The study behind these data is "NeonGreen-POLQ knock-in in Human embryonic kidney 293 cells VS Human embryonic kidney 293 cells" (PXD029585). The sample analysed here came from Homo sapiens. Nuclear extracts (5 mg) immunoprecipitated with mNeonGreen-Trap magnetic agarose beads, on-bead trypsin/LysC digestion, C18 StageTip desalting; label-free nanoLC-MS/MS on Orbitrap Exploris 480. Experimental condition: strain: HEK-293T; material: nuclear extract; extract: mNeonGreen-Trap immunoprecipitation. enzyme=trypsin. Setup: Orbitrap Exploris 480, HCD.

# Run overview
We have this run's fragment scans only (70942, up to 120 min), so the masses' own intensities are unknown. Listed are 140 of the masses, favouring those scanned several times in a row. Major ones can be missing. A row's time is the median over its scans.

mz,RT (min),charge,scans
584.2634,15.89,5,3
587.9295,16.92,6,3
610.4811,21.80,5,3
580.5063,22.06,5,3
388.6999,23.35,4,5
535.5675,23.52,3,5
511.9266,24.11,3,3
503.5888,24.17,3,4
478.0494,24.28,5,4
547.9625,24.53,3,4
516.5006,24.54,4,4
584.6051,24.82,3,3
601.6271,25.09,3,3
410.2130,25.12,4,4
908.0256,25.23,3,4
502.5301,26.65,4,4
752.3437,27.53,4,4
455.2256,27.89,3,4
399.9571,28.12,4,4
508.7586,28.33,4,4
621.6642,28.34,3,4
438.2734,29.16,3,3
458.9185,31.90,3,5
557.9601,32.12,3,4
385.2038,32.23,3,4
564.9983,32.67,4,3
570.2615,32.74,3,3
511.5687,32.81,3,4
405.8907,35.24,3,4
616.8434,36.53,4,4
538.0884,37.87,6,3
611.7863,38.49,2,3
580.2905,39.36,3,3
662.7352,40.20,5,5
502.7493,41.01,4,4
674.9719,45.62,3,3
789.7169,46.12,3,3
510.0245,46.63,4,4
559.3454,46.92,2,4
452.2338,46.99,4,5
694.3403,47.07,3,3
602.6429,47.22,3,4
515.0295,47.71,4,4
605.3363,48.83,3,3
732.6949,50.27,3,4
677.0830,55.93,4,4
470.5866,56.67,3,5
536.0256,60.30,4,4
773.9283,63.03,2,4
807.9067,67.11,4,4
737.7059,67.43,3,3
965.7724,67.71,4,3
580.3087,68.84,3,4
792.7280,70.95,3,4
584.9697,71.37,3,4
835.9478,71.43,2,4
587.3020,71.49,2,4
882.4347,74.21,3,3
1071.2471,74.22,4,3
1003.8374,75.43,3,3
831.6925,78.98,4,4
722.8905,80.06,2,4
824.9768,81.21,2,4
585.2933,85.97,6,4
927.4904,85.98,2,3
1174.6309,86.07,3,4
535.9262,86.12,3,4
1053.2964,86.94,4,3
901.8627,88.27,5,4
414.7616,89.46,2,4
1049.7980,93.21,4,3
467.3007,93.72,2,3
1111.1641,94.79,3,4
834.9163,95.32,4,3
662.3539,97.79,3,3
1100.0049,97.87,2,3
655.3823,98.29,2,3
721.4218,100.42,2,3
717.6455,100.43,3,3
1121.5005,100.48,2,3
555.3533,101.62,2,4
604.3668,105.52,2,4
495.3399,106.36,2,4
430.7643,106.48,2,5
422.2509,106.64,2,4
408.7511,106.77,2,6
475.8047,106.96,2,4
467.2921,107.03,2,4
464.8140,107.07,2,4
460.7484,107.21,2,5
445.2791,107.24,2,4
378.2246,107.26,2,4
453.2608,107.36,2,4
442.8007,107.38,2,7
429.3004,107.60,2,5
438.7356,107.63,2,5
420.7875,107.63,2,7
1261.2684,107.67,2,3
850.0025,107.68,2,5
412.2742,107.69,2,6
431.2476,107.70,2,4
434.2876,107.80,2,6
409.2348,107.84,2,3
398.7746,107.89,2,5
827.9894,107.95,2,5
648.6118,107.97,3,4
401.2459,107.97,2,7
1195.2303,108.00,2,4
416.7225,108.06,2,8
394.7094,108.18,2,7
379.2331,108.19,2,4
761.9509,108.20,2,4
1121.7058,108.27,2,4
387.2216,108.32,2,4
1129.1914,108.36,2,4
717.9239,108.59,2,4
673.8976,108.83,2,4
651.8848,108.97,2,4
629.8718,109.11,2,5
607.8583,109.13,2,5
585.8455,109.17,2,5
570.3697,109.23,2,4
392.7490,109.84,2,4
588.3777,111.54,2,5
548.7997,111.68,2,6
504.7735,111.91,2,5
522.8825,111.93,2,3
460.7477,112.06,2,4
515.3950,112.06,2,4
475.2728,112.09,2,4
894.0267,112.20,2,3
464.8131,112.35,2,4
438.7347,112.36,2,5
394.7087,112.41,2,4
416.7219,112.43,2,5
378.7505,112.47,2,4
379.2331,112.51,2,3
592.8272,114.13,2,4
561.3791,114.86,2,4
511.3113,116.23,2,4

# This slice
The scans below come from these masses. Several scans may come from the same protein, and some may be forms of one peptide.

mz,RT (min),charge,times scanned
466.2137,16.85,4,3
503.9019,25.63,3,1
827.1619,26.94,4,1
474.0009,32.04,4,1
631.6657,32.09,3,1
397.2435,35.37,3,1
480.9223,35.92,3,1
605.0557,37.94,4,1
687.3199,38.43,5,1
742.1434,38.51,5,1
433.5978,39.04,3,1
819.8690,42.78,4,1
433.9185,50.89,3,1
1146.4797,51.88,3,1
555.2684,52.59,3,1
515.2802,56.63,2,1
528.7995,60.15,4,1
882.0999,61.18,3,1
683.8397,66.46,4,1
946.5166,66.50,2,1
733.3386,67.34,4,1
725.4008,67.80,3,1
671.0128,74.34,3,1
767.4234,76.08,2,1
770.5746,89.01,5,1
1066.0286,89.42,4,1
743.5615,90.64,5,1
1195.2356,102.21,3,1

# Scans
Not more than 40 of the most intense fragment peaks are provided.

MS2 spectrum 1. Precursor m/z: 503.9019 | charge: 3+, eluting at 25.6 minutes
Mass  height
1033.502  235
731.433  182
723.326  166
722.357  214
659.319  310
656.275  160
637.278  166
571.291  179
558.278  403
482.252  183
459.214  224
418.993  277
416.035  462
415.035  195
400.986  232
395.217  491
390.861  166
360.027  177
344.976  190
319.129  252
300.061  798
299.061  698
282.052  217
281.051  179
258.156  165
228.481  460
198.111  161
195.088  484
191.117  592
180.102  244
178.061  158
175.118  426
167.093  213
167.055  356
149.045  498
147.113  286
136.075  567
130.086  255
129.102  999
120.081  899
Peaks accounted for: {"175.118": "y1", "459.214": "y3", "723.326": "y5", "258.156": "y2-CH4SO", "395.217": "y3-CH4SO", "558.278": "y4-CH4SO", "1033.502": "y9-CH4SO", "656.275": "b7-H2O", "191.117": "a2", "120.081": "F immonium", "136.075": "Y immonium"}
Ranking:
* AFGHSSSLTYHM(ox)R [0.90]

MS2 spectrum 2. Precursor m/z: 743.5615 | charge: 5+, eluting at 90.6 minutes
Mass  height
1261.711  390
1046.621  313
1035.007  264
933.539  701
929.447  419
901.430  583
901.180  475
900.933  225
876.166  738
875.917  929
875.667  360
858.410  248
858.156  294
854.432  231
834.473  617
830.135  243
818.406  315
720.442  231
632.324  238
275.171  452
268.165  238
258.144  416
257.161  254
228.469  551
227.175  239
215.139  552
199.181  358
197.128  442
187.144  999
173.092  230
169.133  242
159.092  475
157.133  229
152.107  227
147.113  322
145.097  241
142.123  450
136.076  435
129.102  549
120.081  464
Peaks accounted for: {"147.113": "y1", "275.171": "y2", "632.324": "y5", "818.406": "y6", "1035.007": "y16++", "929.447": "y23+++", "215.139": "b2", "129.102": "y1-H2O", "257.161": "y2-H2O", "258.144": "y2-NH3", "197.128": "b2-H2O", "268.165": "b3-H2O", "187.144": "a2", "120.081": "F immonium", "136.076": "Y immonium", "159.092": "W immonium"}
Ranking:
* LTALDYHNPAGFNCKDETEFRNFIVWLEDQK [0.60]
* anything else [0.40]
Another precursor seems to contribute: LISQIVSSITASLR/2 at m/z 744.44, with b2 227.175, y8 834.473, y9 933.539, y10 1046.621, y12 1261.711

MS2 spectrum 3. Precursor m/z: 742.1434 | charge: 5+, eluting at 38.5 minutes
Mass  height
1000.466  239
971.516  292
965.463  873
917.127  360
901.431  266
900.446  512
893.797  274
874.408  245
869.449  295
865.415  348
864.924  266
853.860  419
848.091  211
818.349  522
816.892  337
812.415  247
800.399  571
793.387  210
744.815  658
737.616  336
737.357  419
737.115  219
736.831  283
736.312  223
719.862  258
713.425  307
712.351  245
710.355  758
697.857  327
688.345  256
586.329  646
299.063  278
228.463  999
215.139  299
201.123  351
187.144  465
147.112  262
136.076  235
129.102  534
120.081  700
Peaks accounted for: {"147.112": "y1", "713.425": "y6", "971.516": "y8", "800.399": "y14++", "864.924": "y15++", "900.446": "y16++", "1000.466": "y18++", "744.815": "b14++", "818.349": "b15++", "853.860": "b16++", "129.102": "y1-H2O", "736.312": "b14-NH3++", "120.081": "F immonium"}
Ranking:
* VDSKDSSHNSTNSEFAAEAEGQNDTIEEPNKVQK as its M+1 isotope [0.90]

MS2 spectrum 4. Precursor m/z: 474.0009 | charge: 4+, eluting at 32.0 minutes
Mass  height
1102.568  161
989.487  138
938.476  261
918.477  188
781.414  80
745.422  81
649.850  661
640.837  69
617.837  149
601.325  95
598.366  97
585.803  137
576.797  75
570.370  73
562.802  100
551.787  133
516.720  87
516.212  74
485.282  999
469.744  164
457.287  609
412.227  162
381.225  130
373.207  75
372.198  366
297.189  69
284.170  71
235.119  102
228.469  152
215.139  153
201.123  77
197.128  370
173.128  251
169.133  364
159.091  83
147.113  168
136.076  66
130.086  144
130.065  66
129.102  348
Peaks accounted for: {"938.476": "y9", "469.744": "y9++", "617.837": "y12++", "412.227": "y12+++", "372.198": "y3-H2O", "215.139": "a2"}
Ranking:
* EISLSEPAKPGSAHVQSR [0.60]
* anything else [0.40]
Another precursor seems to contribute: RTNIIPVIEDARHPHK/4 at m/z 474.77, with y1 147.113, y2 284.170, y3 381.225, b4 485.282, b5 598.366, y6 745.422, y8 989.487, y9 1102.568

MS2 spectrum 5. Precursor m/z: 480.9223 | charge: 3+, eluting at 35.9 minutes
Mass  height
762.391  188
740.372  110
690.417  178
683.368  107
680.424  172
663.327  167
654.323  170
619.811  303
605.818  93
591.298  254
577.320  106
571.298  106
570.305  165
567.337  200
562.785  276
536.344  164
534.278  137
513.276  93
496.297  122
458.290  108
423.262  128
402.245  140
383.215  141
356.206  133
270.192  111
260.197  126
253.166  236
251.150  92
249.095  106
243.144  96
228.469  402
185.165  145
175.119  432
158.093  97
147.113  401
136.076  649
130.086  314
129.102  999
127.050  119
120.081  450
Peaks accounted for: {"147.113": "y1", "260.197": "y2", "423.262": "y3", "536.344": "y4", "683.368": "y5", "270.192": "b2", "513.276": "b4", "570.305": "b5", "129.102": "y1-H2O", "130.086": "y1-NH3", "253.166": "b2-NH3", "740.372": "b7-H2O", "136.076": "Y immonium"}
Ranking:
* LRDQGSTM(ox)IYLK [0.99]

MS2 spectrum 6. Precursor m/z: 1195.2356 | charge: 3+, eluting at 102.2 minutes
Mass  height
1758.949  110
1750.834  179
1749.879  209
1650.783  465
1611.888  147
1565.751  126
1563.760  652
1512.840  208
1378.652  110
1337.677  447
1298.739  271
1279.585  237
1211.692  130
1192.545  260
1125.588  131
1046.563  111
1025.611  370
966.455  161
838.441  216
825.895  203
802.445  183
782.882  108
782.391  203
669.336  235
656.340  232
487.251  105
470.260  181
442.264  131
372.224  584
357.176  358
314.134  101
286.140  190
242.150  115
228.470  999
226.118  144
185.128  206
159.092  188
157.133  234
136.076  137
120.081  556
Peaks accounted for: {"372.224": "y3", "487.251": "y4", "838.441": "y7", "1125.588": "y10", "1337.677": "y12", "669.336": "y12++", "1563.760": "y14", "782.391": "y14++", "1650.783": "y15", "825.895": "y15++", "1749.879": "y16", "185.128": "b2", "242.150": "b3", "357.176": "b4", "470.260": "b5", "656.340": "b6", "157.133": "a2", "442.264": "a5", "226.118": "internal-PQ", "286.140": "internal-LGD", "314.134": "internal-SPE", "120.081": "F immonium", "136.076": "Y immonium", "159.092": "W immonium"}
Ranking:
* ALGDLWSYDFFSGEFVVSPEPDTSVHTLDPQK [0.90]

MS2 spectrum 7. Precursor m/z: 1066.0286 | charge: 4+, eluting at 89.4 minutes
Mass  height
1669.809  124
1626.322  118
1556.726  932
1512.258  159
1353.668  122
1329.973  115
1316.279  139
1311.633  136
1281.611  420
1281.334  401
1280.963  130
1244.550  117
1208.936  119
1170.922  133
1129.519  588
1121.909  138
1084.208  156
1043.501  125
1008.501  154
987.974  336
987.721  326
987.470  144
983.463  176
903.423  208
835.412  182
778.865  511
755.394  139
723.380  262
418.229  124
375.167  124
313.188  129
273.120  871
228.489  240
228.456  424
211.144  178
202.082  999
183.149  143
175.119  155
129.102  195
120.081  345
Peaks accounted for: {"903.423": "y8", "1129.519": "y10", "1244.550": "y11", "1556.726": "y14", "778.865": "y14++", "1669.809": "y15", "835.412": "y15++", "1084.208": "y30+++", "1121.909": "y31+++", "1170.922": "y32+++", "1208.936": "y33+++", "1280.963": "y35+++", "1353.668": "y37+++", "202.082": "b2", "273.120": "b3", "129.102": "y1-H2O", "183.149": "internal-IP-CO", "211.144": "internal-IP", "313.188": "internal-PSK", "120.081": "F immonium"}
Ranking:
* SNAFSENFLEVSAEIARENVQGVVIPSKDPEPLEENCAK as its M+1 isotope [0.65]
* SNAFSENFLEVSAEIAREN(deam)VQGVVIPSKDPEPLEENCAK [0.15]
* anything else [0.20]
A deamidated peptide is hard to tell from a heavier isotope of the unmodified one.

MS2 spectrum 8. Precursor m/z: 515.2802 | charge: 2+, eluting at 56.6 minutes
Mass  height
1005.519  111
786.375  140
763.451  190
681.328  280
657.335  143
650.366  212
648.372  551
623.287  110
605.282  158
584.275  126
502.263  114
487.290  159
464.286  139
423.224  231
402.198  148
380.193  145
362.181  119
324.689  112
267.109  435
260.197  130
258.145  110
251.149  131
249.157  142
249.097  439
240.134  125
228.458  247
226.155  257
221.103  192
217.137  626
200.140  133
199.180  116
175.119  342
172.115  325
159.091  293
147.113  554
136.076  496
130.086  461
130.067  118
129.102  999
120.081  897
Peaks accounted for: {"147.113": "y1", "260.197": "y2", "464.286": "y4", "650.366": "y5", "763.451": "y6", "267.109": "b2", "380.193": "b3", "623.287": "b5", "129.102": "y1-H2O", "130.086": "y1-NH3", "249.097": "b2-H2O", "362.181": "b3-H2O", "605.282": "b5-H2O", "120.081": "F immonium", "159.091": "W immonium"}
Ranking:
* EHLWGFIK [0.99]

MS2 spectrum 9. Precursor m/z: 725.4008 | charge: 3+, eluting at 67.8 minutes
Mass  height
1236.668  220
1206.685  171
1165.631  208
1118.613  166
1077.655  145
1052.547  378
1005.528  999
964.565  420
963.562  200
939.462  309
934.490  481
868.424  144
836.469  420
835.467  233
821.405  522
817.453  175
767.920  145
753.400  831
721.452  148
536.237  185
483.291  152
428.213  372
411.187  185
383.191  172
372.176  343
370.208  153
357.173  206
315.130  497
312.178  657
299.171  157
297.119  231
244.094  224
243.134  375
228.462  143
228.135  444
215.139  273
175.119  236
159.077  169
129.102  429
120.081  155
Peaks accounted for: {"175.119": "y1", "312.178": "y2", "753.400": "y6", "868.424": "y7", "939.462": "y8", "1052.547": "y9", "1165.631": "y10", "1236.668": "y11", "767.920": "y14++", "817.453": "y15++", "228.135": "b2", "357.173": "b3", "428.213": "b4", "411.187": "b4-NH3", "297.119": "internal-NEA-H2O", "299.171": "internal-AVQ", "315.130": "internal-NEA", "370.208": "internal-AVQA"}
Ranking:
* INEAIVAVQAIIADPKTDHR [0.99]

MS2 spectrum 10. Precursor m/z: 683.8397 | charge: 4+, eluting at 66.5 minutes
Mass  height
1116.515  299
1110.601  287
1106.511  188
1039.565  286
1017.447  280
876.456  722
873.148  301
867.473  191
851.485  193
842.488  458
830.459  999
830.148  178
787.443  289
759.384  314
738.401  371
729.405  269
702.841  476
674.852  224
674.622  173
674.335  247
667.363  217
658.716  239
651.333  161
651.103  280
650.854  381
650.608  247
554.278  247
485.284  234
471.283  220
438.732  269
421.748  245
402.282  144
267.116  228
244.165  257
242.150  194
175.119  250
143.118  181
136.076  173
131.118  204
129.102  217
Peaks accounted for: {"175.119": "y1", "876.456": "y7", "438.732": "y7++", "1106.511": "y9", "674.335": "y11++", "702.841": "y12++", "759.384": "y13++", "1017.447": "b10", "1116.515": "b11", "267.116": "a2", "136.076": "Y immonium"}
Ranking:
* MYVAHVGDSGVVLGIQDDPKDDFVR [0.90]

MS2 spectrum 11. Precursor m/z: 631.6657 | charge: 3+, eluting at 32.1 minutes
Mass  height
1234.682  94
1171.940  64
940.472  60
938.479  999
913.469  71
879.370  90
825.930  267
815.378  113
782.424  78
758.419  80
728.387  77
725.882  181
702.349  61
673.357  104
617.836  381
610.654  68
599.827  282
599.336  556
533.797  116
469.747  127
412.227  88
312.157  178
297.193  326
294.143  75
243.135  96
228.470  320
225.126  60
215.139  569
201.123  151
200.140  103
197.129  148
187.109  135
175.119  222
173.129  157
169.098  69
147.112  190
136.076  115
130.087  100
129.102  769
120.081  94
Peaks accounted for: {"175.119": "y1", "938.479": "y9", "469.747": "y9++", "533.797": "y10++", "1234.682": "y12", "617.836": "y12++", "725.882": "y14++", "782.424": "y15++", "825.930": "y16++", "243.135": "b2", "673.357": "y13-H2O++", "225.126": "b2-H2O", "312.157": "b3-H2O", "215.139": "a2", "169.098": "internal-PA", "173.129": "internal-IS-CO", "200.140": "internal-AK", "201.123": "internal-IS", "297.193": "internal-PAK"}
Ranking:
* EISLSEPAKPGSAHVQSR [0.90]

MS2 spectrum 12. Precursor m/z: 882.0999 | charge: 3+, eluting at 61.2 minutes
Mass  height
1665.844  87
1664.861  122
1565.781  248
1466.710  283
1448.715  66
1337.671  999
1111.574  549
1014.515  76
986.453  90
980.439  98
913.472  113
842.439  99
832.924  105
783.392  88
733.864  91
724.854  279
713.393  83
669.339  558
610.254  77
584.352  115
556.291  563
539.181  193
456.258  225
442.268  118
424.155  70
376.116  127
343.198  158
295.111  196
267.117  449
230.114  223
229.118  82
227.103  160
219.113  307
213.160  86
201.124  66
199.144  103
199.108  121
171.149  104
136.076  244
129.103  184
Peaks accounted for: {"456.258": "y4", "584.352": "y5", "713.393": "y6", "842.439": "y7", "913.472": "y8", "1014.515": "y9", "1111.574": "y10", "556.291": "y10++", "1337.671": "y12", "669.339": "y12++", "1466.710": "y13", "733.864": "y13++", "1565.781": "y14", "783.392": "y14++", "1664.861": "y15", "832.924": "y15++", "295.111": "b2", "424.155": "b3", "539.181": "b4", "980.439": "b8", "1448.715": "y13-H2O", "724.854": "y13-H2O++", "267.117": "a2", "171.149": "internal-VV-CO", "199.108": "internal-PT", "199.144": "internal-VV", "201.124": "internal-VT", "213.160": "internal-IV", "227.103": "internal-EP", "229.118": "internal-VE", "230.114": "internal-TQ", "343.198": "internal-TQI", "376.116": "internal-MED", "442.268": "internal-VTQI", "136.076": "Y immonium"}
Ranking:
* YMEDVTQIVVEPEPTAEEKPSPR [0.99]

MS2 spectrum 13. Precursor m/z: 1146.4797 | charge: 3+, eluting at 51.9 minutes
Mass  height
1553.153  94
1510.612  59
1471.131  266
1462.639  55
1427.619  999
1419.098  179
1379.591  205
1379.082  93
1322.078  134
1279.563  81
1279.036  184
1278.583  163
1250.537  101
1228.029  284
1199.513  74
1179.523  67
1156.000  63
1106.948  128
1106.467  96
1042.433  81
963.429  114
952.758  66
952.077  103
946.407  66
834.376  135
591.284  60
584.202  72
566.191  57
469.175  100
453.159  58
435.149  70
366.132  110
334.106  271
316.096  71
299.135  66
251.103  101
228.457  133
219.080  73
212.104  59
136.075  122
Peaks accounted for: {"591.284": "y5", "834.376": "y7", "963.429": "y8", "1250.537": "y11", "1379.591": "y12", "1510.612": "y13", "1042.433": "y18++", "1106.467": "y19++", "1156.000": "y20++", "1199.513": "y21++", "1228.029": "y22++", "1322.078": "y24++", "1379.082": "y25++", "1427.619": "y26++", "1471.131": "y27++", "219.080": "b2", "334.106": "b3", "584.202": "b5", "946.407": "y8-NH3", "1419.098": "y26-NH3++", "316.096": "b3-H2O", "566.191": "b5-H2O", "212.104": "internal-PN", "251.103": "internal-YS", "299.135": "internal-SPN", "453.159": "internal-SDYS", "136.075": "Y immonium"}
Ranking:
* MSDYSPNSTGSVQNTSRDMEASEEGWSQNSR [0.99]

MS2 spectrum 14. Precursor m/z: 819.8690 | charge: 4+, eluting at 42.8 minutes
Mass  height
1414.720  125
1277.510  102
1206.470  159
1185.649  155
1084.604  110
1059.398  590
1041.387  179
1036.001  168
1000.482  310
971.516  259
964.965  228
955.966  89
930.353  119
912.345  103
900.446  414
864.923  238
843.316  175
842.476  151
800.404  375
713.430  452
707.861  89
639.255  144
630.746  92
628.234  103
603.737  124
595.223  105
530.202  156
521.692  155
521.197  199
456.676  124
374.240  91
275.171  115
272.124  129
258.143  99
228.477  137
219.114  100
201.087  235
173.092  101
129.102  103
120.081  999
Peaks accounted for: {"275.171": "y2", "374.240": "y3", "713.430": "y6", "842.476": "y7", "971.516": "y8", "1084.604": "y9", "1185.649": "y10", "1414.720": "y12", "707.861": "y12++", "800.404": "y14++", "864.923": "y15++", "900.446": "y16++", "964.965": "y17++", "1000.482": "y18++", "1036.001": "y19++", "628.234": "b6", "843.316": "b8", "930.353": "b9", "1059.398": "b10", "530.202": "b10++", "1206.470": "b11", "603.737": "b11++", "1277.510": "b12", "639.255": "b12++", "129.102": "y1-H2O", "258.143": "y2-NH3", "955.966": "y17-H2O++", "912.345": "b9-H2O", "456.676": "b9-H2O++", "1041.387": "b10-H2O", "521.197": "b10-H2O++", "521.692": "b10-NH3++", "595.223": "b11-NH3++", "630.746": "b12-NH3++", "173.092": "internal-AE-CO", "201.087": "internal-AE", "219.114": "internal-FA", "272.124": "internal-AAE", "120.081": "F immonium"}
Ranking:
* DSSHNSTNSEFAAEAEGQNDTIEEPNKVQK [0.99]

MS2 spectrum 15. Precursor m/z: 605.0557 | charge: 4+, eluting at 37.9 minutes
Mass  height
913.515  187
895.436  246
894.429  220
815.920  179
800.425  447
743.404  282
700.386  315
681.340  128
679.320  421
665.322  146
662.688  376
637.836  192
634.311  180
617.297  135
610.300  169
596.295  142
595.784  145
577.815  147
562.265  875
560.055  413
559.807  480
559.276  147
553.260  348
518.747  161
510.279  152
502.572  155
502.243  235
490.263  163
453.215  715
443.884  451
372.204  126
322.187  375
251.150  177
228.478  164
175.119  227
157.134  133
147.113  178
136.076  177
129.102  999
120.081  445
Peaks accounted for: {"147.113": "y1", "490.263": "y6", "743.404": "y9", "372.204": "y9++", "800.425": "y10", "913.515": "y11", "895.436": "y19++", "518.747": "b9++", "562.265": "b10++", "679.320": "b12++", "453.215": "b12+++", "502.243": "b13+++", "610.300": "b17+++", "681.340": "b20+++", "129.102": "y1-H2O", "553.260": "b10-H2O++", "120.081": "F immonium"}
Ranking:
* RRNNSSSSFSPHFLGPGVGGAASK [0.90]

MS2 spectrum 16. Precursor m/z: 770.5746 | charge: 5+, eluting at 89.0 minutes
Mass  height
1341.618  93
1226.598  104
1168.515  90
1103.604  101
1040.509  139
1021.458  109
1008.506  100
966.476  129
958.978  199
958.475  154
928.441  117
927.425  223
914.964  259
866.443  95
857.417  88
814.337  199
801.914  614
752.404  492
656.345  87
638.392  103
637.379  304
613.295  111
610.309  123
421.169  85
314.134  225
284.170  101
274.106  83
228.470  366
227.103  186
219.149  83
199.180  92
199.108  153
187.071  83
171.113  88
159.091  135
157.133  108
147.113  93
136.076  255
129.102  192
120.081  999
Relative to scan 6, this peptide measures about 265.15 Da heavier. Recurring here: that scan's b6. Shifted by that mass, divided by the ion's charge: that scan's y3 to 637.379 (y5 here), y4 to 752.404 (y6 here), y7 to 1103.604 (y9 here), y12++ to 801.914 (y14++ here), y14++ to 914.964 (y16++ here).
Peaks accounted for: {"147.113": "y1", "284.170": "y2", "637.379": "y5", "752.404": "y6", "1103.604": "y9", "801.914": "y14++", "866.443": "y15++", "914.964": "y16++", "610.309": "y16+++", "958.475": "y17++", "656.345": "b6", "1021.458": "b9", "1168.515": "b10", "129.102": "y1-H2O", "857.417": "y15-H2O++", "157.133": "a2", "171.113": "internal-LG", "187.071": "internal-GE", "199.108": "internal-PE-CO", "227.103": "internal-PE", "314.134": "internal-SPE", "421.169": "internal-FSGE", "120.081": "F immonium", "136.076": "Y immonium", "159.091": "W immonium", "958.978": "y17++ isotope"}
Ranking:
* ALGDLWSYDFFSGEFVVSPEPDTSVHTLDPQKHK [0.90]

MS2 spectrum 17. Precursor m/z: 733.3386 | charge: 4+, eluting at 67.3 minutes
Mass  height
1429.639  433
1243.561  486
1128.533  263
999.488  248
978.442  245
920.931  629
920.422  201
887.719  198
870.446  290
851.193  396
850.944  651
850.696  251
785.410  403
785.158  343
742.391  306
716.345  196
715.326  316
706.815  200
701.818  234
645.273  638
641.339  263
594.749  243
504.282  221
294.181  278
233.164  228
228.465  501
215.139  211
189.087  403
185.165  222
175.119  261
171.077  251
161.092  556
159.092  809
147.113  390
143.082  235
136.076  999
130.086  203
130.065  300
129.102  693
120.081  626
Peaks accounted for: {"147.113": "y1", "294.181": "y2", "645.273": "y11++", "701.818": "y12++", "129.102": "y1-H2O", "130.086": "y1-NH3", "920.422": "b16-NH3++", "120.081": "F immonium", "136.076": "Y immonium"}
Ranking:
* EAFGFEQAVREYTLQSFGEM(ox)ADNFK [0.60]
* anything else [0.40]

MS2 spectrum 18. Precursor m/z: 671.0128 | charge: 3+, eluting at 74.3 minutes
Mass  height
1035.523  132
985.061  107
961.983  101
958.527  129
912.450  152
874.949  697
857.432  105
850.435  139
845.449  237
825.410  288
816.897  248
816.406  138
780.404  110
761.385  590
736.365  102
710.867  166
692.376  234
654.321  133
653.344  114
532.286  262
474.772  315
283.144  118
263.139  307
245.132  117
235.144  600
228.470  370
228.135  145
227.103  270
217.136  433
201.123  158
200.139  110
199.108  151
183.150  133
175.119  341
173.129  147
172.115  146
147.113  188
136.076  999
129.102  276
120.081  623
Peaks accounted for: {"175.119": "y1", "474.772": "y7++", "532.286": "y8++", "654.321": "y10++", "710.867": "y11++", "761.385": "y12++", "825.410": "y13++", "874.949": "y14++", "263.139": "b2", "816.897": "y13-NH3++", "245.132": "b2-H2O", "816.406": "b7-NH3", "235.144": "a2", "200.139": "internal-VQ-CO", "228.135": "internal-VQ", "120.081": "F immonium", "136.076": "Y immonium"}
Ranking:
* YVVQTLEDDFQQTLRR [0.99]

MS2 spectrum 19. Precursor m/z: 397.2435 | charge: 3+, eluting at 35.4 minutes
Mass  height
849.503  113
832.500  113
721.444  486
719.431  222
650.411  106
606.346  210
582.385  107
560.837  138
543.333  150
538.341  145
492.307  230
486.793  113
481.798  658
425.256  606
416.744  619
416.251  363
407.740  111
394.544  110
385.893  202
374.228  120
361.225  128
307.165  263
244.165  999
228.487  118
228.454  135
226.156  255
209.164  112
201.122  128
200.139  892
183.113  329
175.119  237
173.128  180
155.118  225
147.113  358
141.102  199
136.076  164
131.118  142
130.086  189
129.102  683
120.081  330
Peaks accounted for: {"147.113": "y1", "244.165": "y2", "650.411": "y5", "721.444": "y6", "361.225": "y6++", "849.503": "y7", "425.256": "y7++", "481.798": "y8++", "538.341": "y9++", "129.102": "y1-H2O", "130.086": "y1-NH3", "226.156": "y2-H2O", "416.744": "y7-NH3++", "200.139": "a2"}
Ranking:
* NLLQALRHPK [0.99]

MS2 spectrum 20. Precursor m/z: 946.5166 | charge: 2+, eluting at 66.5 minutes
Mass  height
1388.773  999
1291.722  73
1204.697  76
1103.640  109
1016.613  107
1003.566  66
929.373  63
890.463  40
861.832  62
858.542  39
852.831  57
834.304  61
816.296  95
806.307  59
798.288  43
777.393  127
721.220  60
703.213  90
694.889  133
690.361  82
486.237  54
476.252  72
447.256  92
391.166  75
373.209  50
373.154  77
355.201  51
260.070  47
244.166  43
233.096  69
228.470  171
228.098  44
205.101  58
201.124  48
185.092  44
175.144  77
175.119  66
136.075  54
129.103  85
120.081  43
Peaks accounted for: {"175.119": "y1", "858.542": "y8", "1016.613": "y10", "1103.640": "y11", "1204.697": "y12", "1291.722": "y13", "1388.773": "y14", "694.889": "y14++", "233.096": "b2", "391.166": "b4", "373.154": "b4-H2O", "486.237": "b5-H2O", "205.101": "a2", "185.092": "internal-PS", "355.201": "internal-GLPS"}
Ranking:
* TMTGLPSTSGTTASVVIIR [0.90]

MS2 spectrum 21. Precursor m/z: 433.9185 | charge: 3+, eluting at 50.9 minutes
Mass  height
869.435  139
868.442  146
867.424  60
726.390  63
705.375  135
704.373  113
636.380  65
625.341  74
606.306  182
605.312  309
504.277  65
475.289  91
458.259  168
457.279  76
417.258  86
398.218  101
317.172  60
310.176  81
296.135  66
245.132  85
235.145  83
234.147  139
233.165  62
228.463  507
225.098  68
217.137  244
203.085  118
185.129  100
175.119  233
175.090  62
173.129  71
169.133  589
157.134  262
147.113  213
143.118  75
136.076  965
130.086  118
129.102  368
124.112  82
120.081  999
Peaks accounted for: {"147.113": "y1", "234.147": "y2", "475.289": "y4", "398.218": "b3", "625.341": "b5", "726.390": "b6", "129.102": "y1-H2O", "130.086": "y1-NH3", "457.279": "y4-H2O", "458.259": "y4-NH3", "233.165": "a2", "120.081": "F immonium"}
Ranking:
* FLHLNTVQLSK [0.99]

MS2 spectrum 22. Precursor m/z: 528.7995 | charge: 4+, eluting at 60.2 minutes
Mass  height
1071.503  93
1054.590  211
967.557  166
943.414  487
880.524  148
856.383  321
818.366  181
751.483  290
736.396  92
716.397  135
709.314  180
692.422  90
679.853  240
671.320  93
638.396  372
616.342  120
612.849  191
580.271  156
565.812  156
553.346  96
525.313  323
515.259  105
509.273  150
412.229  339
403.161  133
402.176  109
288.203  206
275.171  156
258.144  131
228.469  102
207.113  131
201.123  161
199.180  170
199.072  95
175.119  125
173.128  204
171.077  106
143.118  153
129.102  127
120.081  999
Peaks accounted for: {"175.119": "y1", "509.273": "y9++", "565.812": "y10++", "616.342": "y11++", "716.397": "y13++"}
Ranking:
* VKDQPLSLTLAALRENTSR [0.90]
Another precursor seems to contribute: QSFGLSSELLLHQK/3 at m/z 529.62, with y2 275.171, y3 412.229, y4 525.313, y5 638.396, y6 751.483, y7 880.524, y8 967.557, y9 1054.590

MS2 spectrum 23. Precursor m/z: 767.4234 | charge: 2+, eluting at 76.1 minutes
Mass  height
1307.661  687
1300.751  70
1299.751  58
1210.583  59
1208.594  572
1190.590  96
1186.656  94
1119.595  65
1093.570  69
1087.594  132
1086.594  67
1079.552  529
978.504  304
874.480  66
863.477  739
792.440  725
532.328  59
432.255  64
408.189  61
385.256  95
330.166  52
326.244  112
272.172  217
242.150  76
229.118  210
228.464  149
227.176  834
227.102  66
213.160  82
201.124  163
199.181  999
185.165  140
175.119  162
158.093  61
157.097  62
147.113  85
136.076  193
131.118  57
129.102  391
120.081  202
Peaks accounted for: {"175.119": "y1", "272.172": "y2", "385.256": "y3", "532.328": "y4", "792.440": "y6", "863.477": "y7", "978.504": "y8", "1079.552": "y9", "1208.594": "y10", "1307.661": "y11", "227.176": "b2", "326.244": "b3", "158.093": "y1-NH3", "1190.590": "y10-H2O", "199.181": "a2", "185.165": "internal-IV-CO", "201.124": "internal-VE-CO", "213.160": "internal-IV", "229.118": "internal-VE", "330.166": "internal-VET", "408.189": "internal-PYF", "120.081": "F immonium", "136.076": "Y immonium"}
Ranking:
* IIVETDAPYFLPR [0.90]

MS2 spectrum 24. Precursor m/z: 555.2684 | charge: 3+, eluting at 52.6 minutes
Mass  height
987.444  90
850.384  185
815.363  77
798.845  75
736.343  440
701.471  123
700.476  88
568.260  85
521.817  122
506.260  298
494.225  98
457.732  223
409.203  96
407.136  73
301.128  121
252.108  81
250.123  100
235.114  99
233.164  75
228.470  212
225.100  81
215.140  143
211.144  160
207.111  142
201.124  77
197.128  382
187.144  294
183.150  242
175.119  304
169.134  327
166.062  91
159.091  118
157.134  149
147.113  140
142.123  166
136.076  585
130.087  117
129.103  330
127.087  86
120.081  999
Peaks accounted for: {"147.113": "y1", "250.123": "y2", "568.260": "y5", "736.343": "y7", "850.384": "y8", "987.444": "y9", "494.225": "y9++", "215.140": "b2", "129.103": "y1-H2O", "130.087": "y1-NH3", "197.128": "b2-H2O", "187.144": "a2", "252.108": "internal-HN", "301.128": "internal-YH", "120.081": "F immonium", "136.076": "Y immonium"}
Ranking:
* LTALDYHNPAGFNCK [0.99]

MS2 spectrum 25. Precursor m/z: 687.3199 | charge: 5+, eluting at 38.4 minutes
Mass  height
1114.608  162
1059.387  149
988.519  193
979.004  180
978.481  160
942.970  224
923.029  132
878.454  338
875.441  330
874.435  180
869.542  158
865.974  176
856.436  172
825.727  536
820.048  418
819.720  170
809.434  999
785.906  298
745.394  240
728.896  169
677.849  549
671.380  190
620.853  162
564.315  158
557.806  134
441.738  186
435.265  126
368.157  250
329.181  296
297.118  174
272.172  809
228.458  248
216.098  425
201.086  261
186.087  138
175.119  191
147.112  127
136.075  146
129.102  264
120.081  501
Against scan 14, the neutral mass is about 156.12 Da heavier. The peaks in common include scan 14's b10. Moved by the same mass, divided by the ion's charge: scan 14's y6 to 869.542 (y7 here), y12++ to 785.906 (y13++ here), y14++ to 878.454 (y15++ here), y15++ to 942.970 (y16++ here).
Peaks accounted for: {"175.119": "y1", "869.542": "y7", "435.265": "y7++", "564.315": "y9++", "620.853": "y10++", "671.380": "y11++", "728.896": "y12++", "785.906": "y13++", "878.454": "y15++", "942.970": "y16++", "978.481": "y17++", "1059.387": "b10", "120.081": "F immonium"}
Ranking:
* DSSHNSTNSEFAAEAEGQNDTIEEPNKVQKR [0.90]

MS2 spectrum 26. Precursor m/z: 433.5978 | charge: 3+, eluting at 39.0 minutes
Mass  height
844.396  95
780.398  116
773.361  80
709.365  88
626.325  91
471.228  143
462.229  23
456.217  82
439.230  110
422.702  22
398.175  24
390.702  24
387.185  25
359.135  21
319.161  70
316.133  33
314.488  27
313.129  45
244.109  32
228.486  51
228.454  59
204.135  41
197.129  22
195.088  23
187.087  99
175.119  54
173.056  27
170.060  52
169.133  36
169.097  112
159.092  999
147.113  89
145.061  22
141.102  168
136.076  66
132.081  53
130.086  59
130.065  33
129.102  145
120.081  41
Peaks accounted for: {"147.113": "y1", "204.135": "y2", "129.102": "y1-H2O", "130.086": "y1-NH3"}
Ranking:
* KLRAELEAALGK [0.60]
* anything else [0.40]
Another precursor seems to contribute: DGWPAM(ox)GIHGDK/3 at m/z 433.86, with b2 173.056, y3 319.161, b3 359.135, y4 456.217, y6 626.325, y7 773.361, y8 844.396

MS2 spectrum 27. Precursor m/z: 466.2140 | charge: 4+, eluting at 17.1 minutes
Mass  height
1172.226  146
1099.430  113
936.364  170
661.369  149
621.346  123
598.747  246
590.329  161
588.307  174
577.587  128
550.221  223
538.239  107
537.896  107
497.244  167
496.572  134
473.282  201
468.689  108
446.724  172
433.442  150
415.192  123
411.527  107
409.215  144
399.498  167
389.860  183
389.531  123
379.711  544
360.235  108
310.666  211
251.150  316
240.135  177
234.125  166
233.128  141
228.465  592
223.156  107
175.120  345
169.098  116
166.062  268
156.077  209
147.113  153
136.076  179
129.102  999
Peaks accounted for: {"175.120": "y1", "936.364": "y7", "468.689": "y7++", "1099.430": "y8", "550.221": "y8++", "598.747": "y9++", "399.498": "y9+++", "537.896": "y13+++", "251.150": "b2", "409.215": "b4", "223.156": "a2", "136.076": "Y immonium"}
Ranking:
* IHTGEKPYECTKY(ph)GR [0.55]
* anything else [0.45]

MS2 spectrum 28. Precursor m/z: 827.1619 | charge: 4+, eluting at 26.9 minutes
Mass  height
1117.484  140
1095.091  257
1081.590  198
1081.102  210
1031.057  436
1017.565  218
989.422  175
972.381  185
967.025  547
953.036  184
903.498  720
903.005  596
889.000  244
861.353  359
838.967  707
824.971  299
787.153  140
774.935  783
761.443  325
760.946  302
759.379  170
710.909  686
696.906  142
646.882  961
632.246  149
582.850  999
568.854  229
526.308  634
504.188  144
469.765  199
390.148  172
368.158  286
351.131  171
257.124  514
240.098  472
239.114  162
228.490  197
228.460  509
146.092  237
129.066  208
Peaks accounted for: {"390.148": "y3", "504.188": "y4", "632.246": "y5", "861.353": "y7", "989.422": "y8", "1117.484": "y9", "469.765": "b7++", "526.308": "b8++", "582.850": "b9++", "646.882": "b10++", "710.909": "b11++", "774.935": "b12++", "838.967": "b13++", "903.005": "b14++", "967.025": "b15++", "1031.057": "b16++", "1095.091": "b17++", "972.381": "y8-NH3", "257.124": "internal-QQ"}
Ranking:
* RRQQQQLLIQQQQQQQQQQTQQNHM(ox)S [0.99]

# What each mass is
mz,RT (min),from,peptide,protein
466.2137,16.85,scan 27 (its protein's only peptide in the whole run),IHTGEKPYECTKY(ph)GR (uncertain),"ZNF630, if the peptide is right (rests on one peptide)"
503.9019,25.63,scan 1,AFGHSSSLTYHM(ox)R,ZFP37
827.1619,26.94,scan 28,RRQQQQLLIQQQQQQQQQQTQQNHM(ox)S,LIN7A
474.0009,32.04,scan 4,EISLSEPAKPGSAHVQSR (uncertain),"SIMC1, if the peptide is right"
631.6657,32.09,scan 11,EISLSEPAKPGSAHVQSR,SIMC1
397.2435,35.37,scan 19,NLLQALRHPK,TATDN2
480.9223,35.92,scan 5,LRDQGSTM(ox)IYLK,TATDN2
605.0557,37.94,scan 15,RRNNSSSSFSPHFLGPGVGGAASK,TATDN2
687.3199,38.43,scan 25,DSSHNSTNSEFAAEAEGQNDTIEEPNKVQKR,TATDN2
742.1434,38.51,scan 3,VDSKDSSHNSTNSEFAAEAEGQNDTIEEPNKVQK as its M+1 isotope,TATDN2
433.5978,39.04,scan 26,KLRAELEAALGK (uncertain),"VMA12, if the peptide is right"
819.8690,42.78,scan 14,DSSHNSTNSEFAAEAEGQNDTIEEPNKVQK,TATDN2
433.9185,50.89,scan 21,FLHLNTVQLSK,PIGG
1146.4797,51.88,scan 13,MSDYSPNSTGSVQNTSRDMEASEEGWSQNSR,TATDN2
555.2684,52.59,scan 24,LTALDYHNPAGFNCK,RTRAF
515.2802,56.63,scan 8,EHLWGFIK,PPM1D
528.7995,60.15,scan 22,VKDQPLSLTLAALRENTSR,TATDN2
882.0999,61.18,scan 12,YMEDVTQIVVEPEPTAEEKPSPR,PPM1D
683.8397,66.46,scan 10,MYVAHVGDSGVVLGIQDDPKDDFVR,PPM1D
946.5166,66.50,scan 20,TMTGLPSTSGTTASVVIIR,PPM1D
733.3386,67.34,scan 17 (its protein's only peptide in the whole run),EAFGFEQAVREYTLQSFGEM(ox)ADNFK (uncertain),"KDM5A, if the peptide is right (rests on one peptide)"
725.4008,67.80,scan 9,INEAIVAVQAIIADPKTDHR,RTRAF
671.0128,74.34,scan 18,YVVQTLEDDFQQTLRR,SIMC1
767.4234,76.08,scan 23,IIVETDAPYFLPR,TATDN2
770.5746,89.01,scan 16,ALGDLWSYDFFSGEFVVSPEPDTSVHTLDPQKHK,PPM1D
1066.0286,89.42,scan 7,SNAFSENFLEVSAEIARENVQGVVIPSKDPEPLEENCAK as its M+1 isotope (uncertain),PPM1D
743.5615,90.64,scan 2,LTALDYHNPAGFNCKDETEFRNFIVWLEDQK (uncertain),"RTRAF, if the peptide is right"
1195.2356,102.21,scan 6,ALGDLWSYDFFSGEFVVSPEPDTSVHTLDPQK,PPM1D

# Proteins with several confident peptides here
- Scans 3, 5, 13, 14, 15, 19, 22, 23 and 25: 9 peptides of 3'-5' RNA nuclease TATDN2 (TATDN2, Q93075). These scans cover residues 76-99, 139-173, 178-189, 416-446, 578-587, 702-714 and 739-757 of its 761 residues.
- Scans 6, 7, 8, 10, 12, 16 and 20: 7 peptides of Protein phosphatase 1D (PPM1D, O15297). These scans cover residues 20-42, 118-125, 163-181, 185-209, 274-307 and 442-480 of its 605 residues.
- Scans 9 and 24: 2 peptides of RNA transcription, translation and transport factor protein (RTRAF, Q9Y224). These scans cover residues 6-20 and 219-238 of its 244 residues. Scan 2 may belong here too.
- Scans 11 and 18: 2 peptides of SUMO-interacting motif-containing protein 1 (SIMC1, Q8NDZ2). These scans cover residues 402-419 and 572-587 of its 872 residues. Scan 4 may belong here too.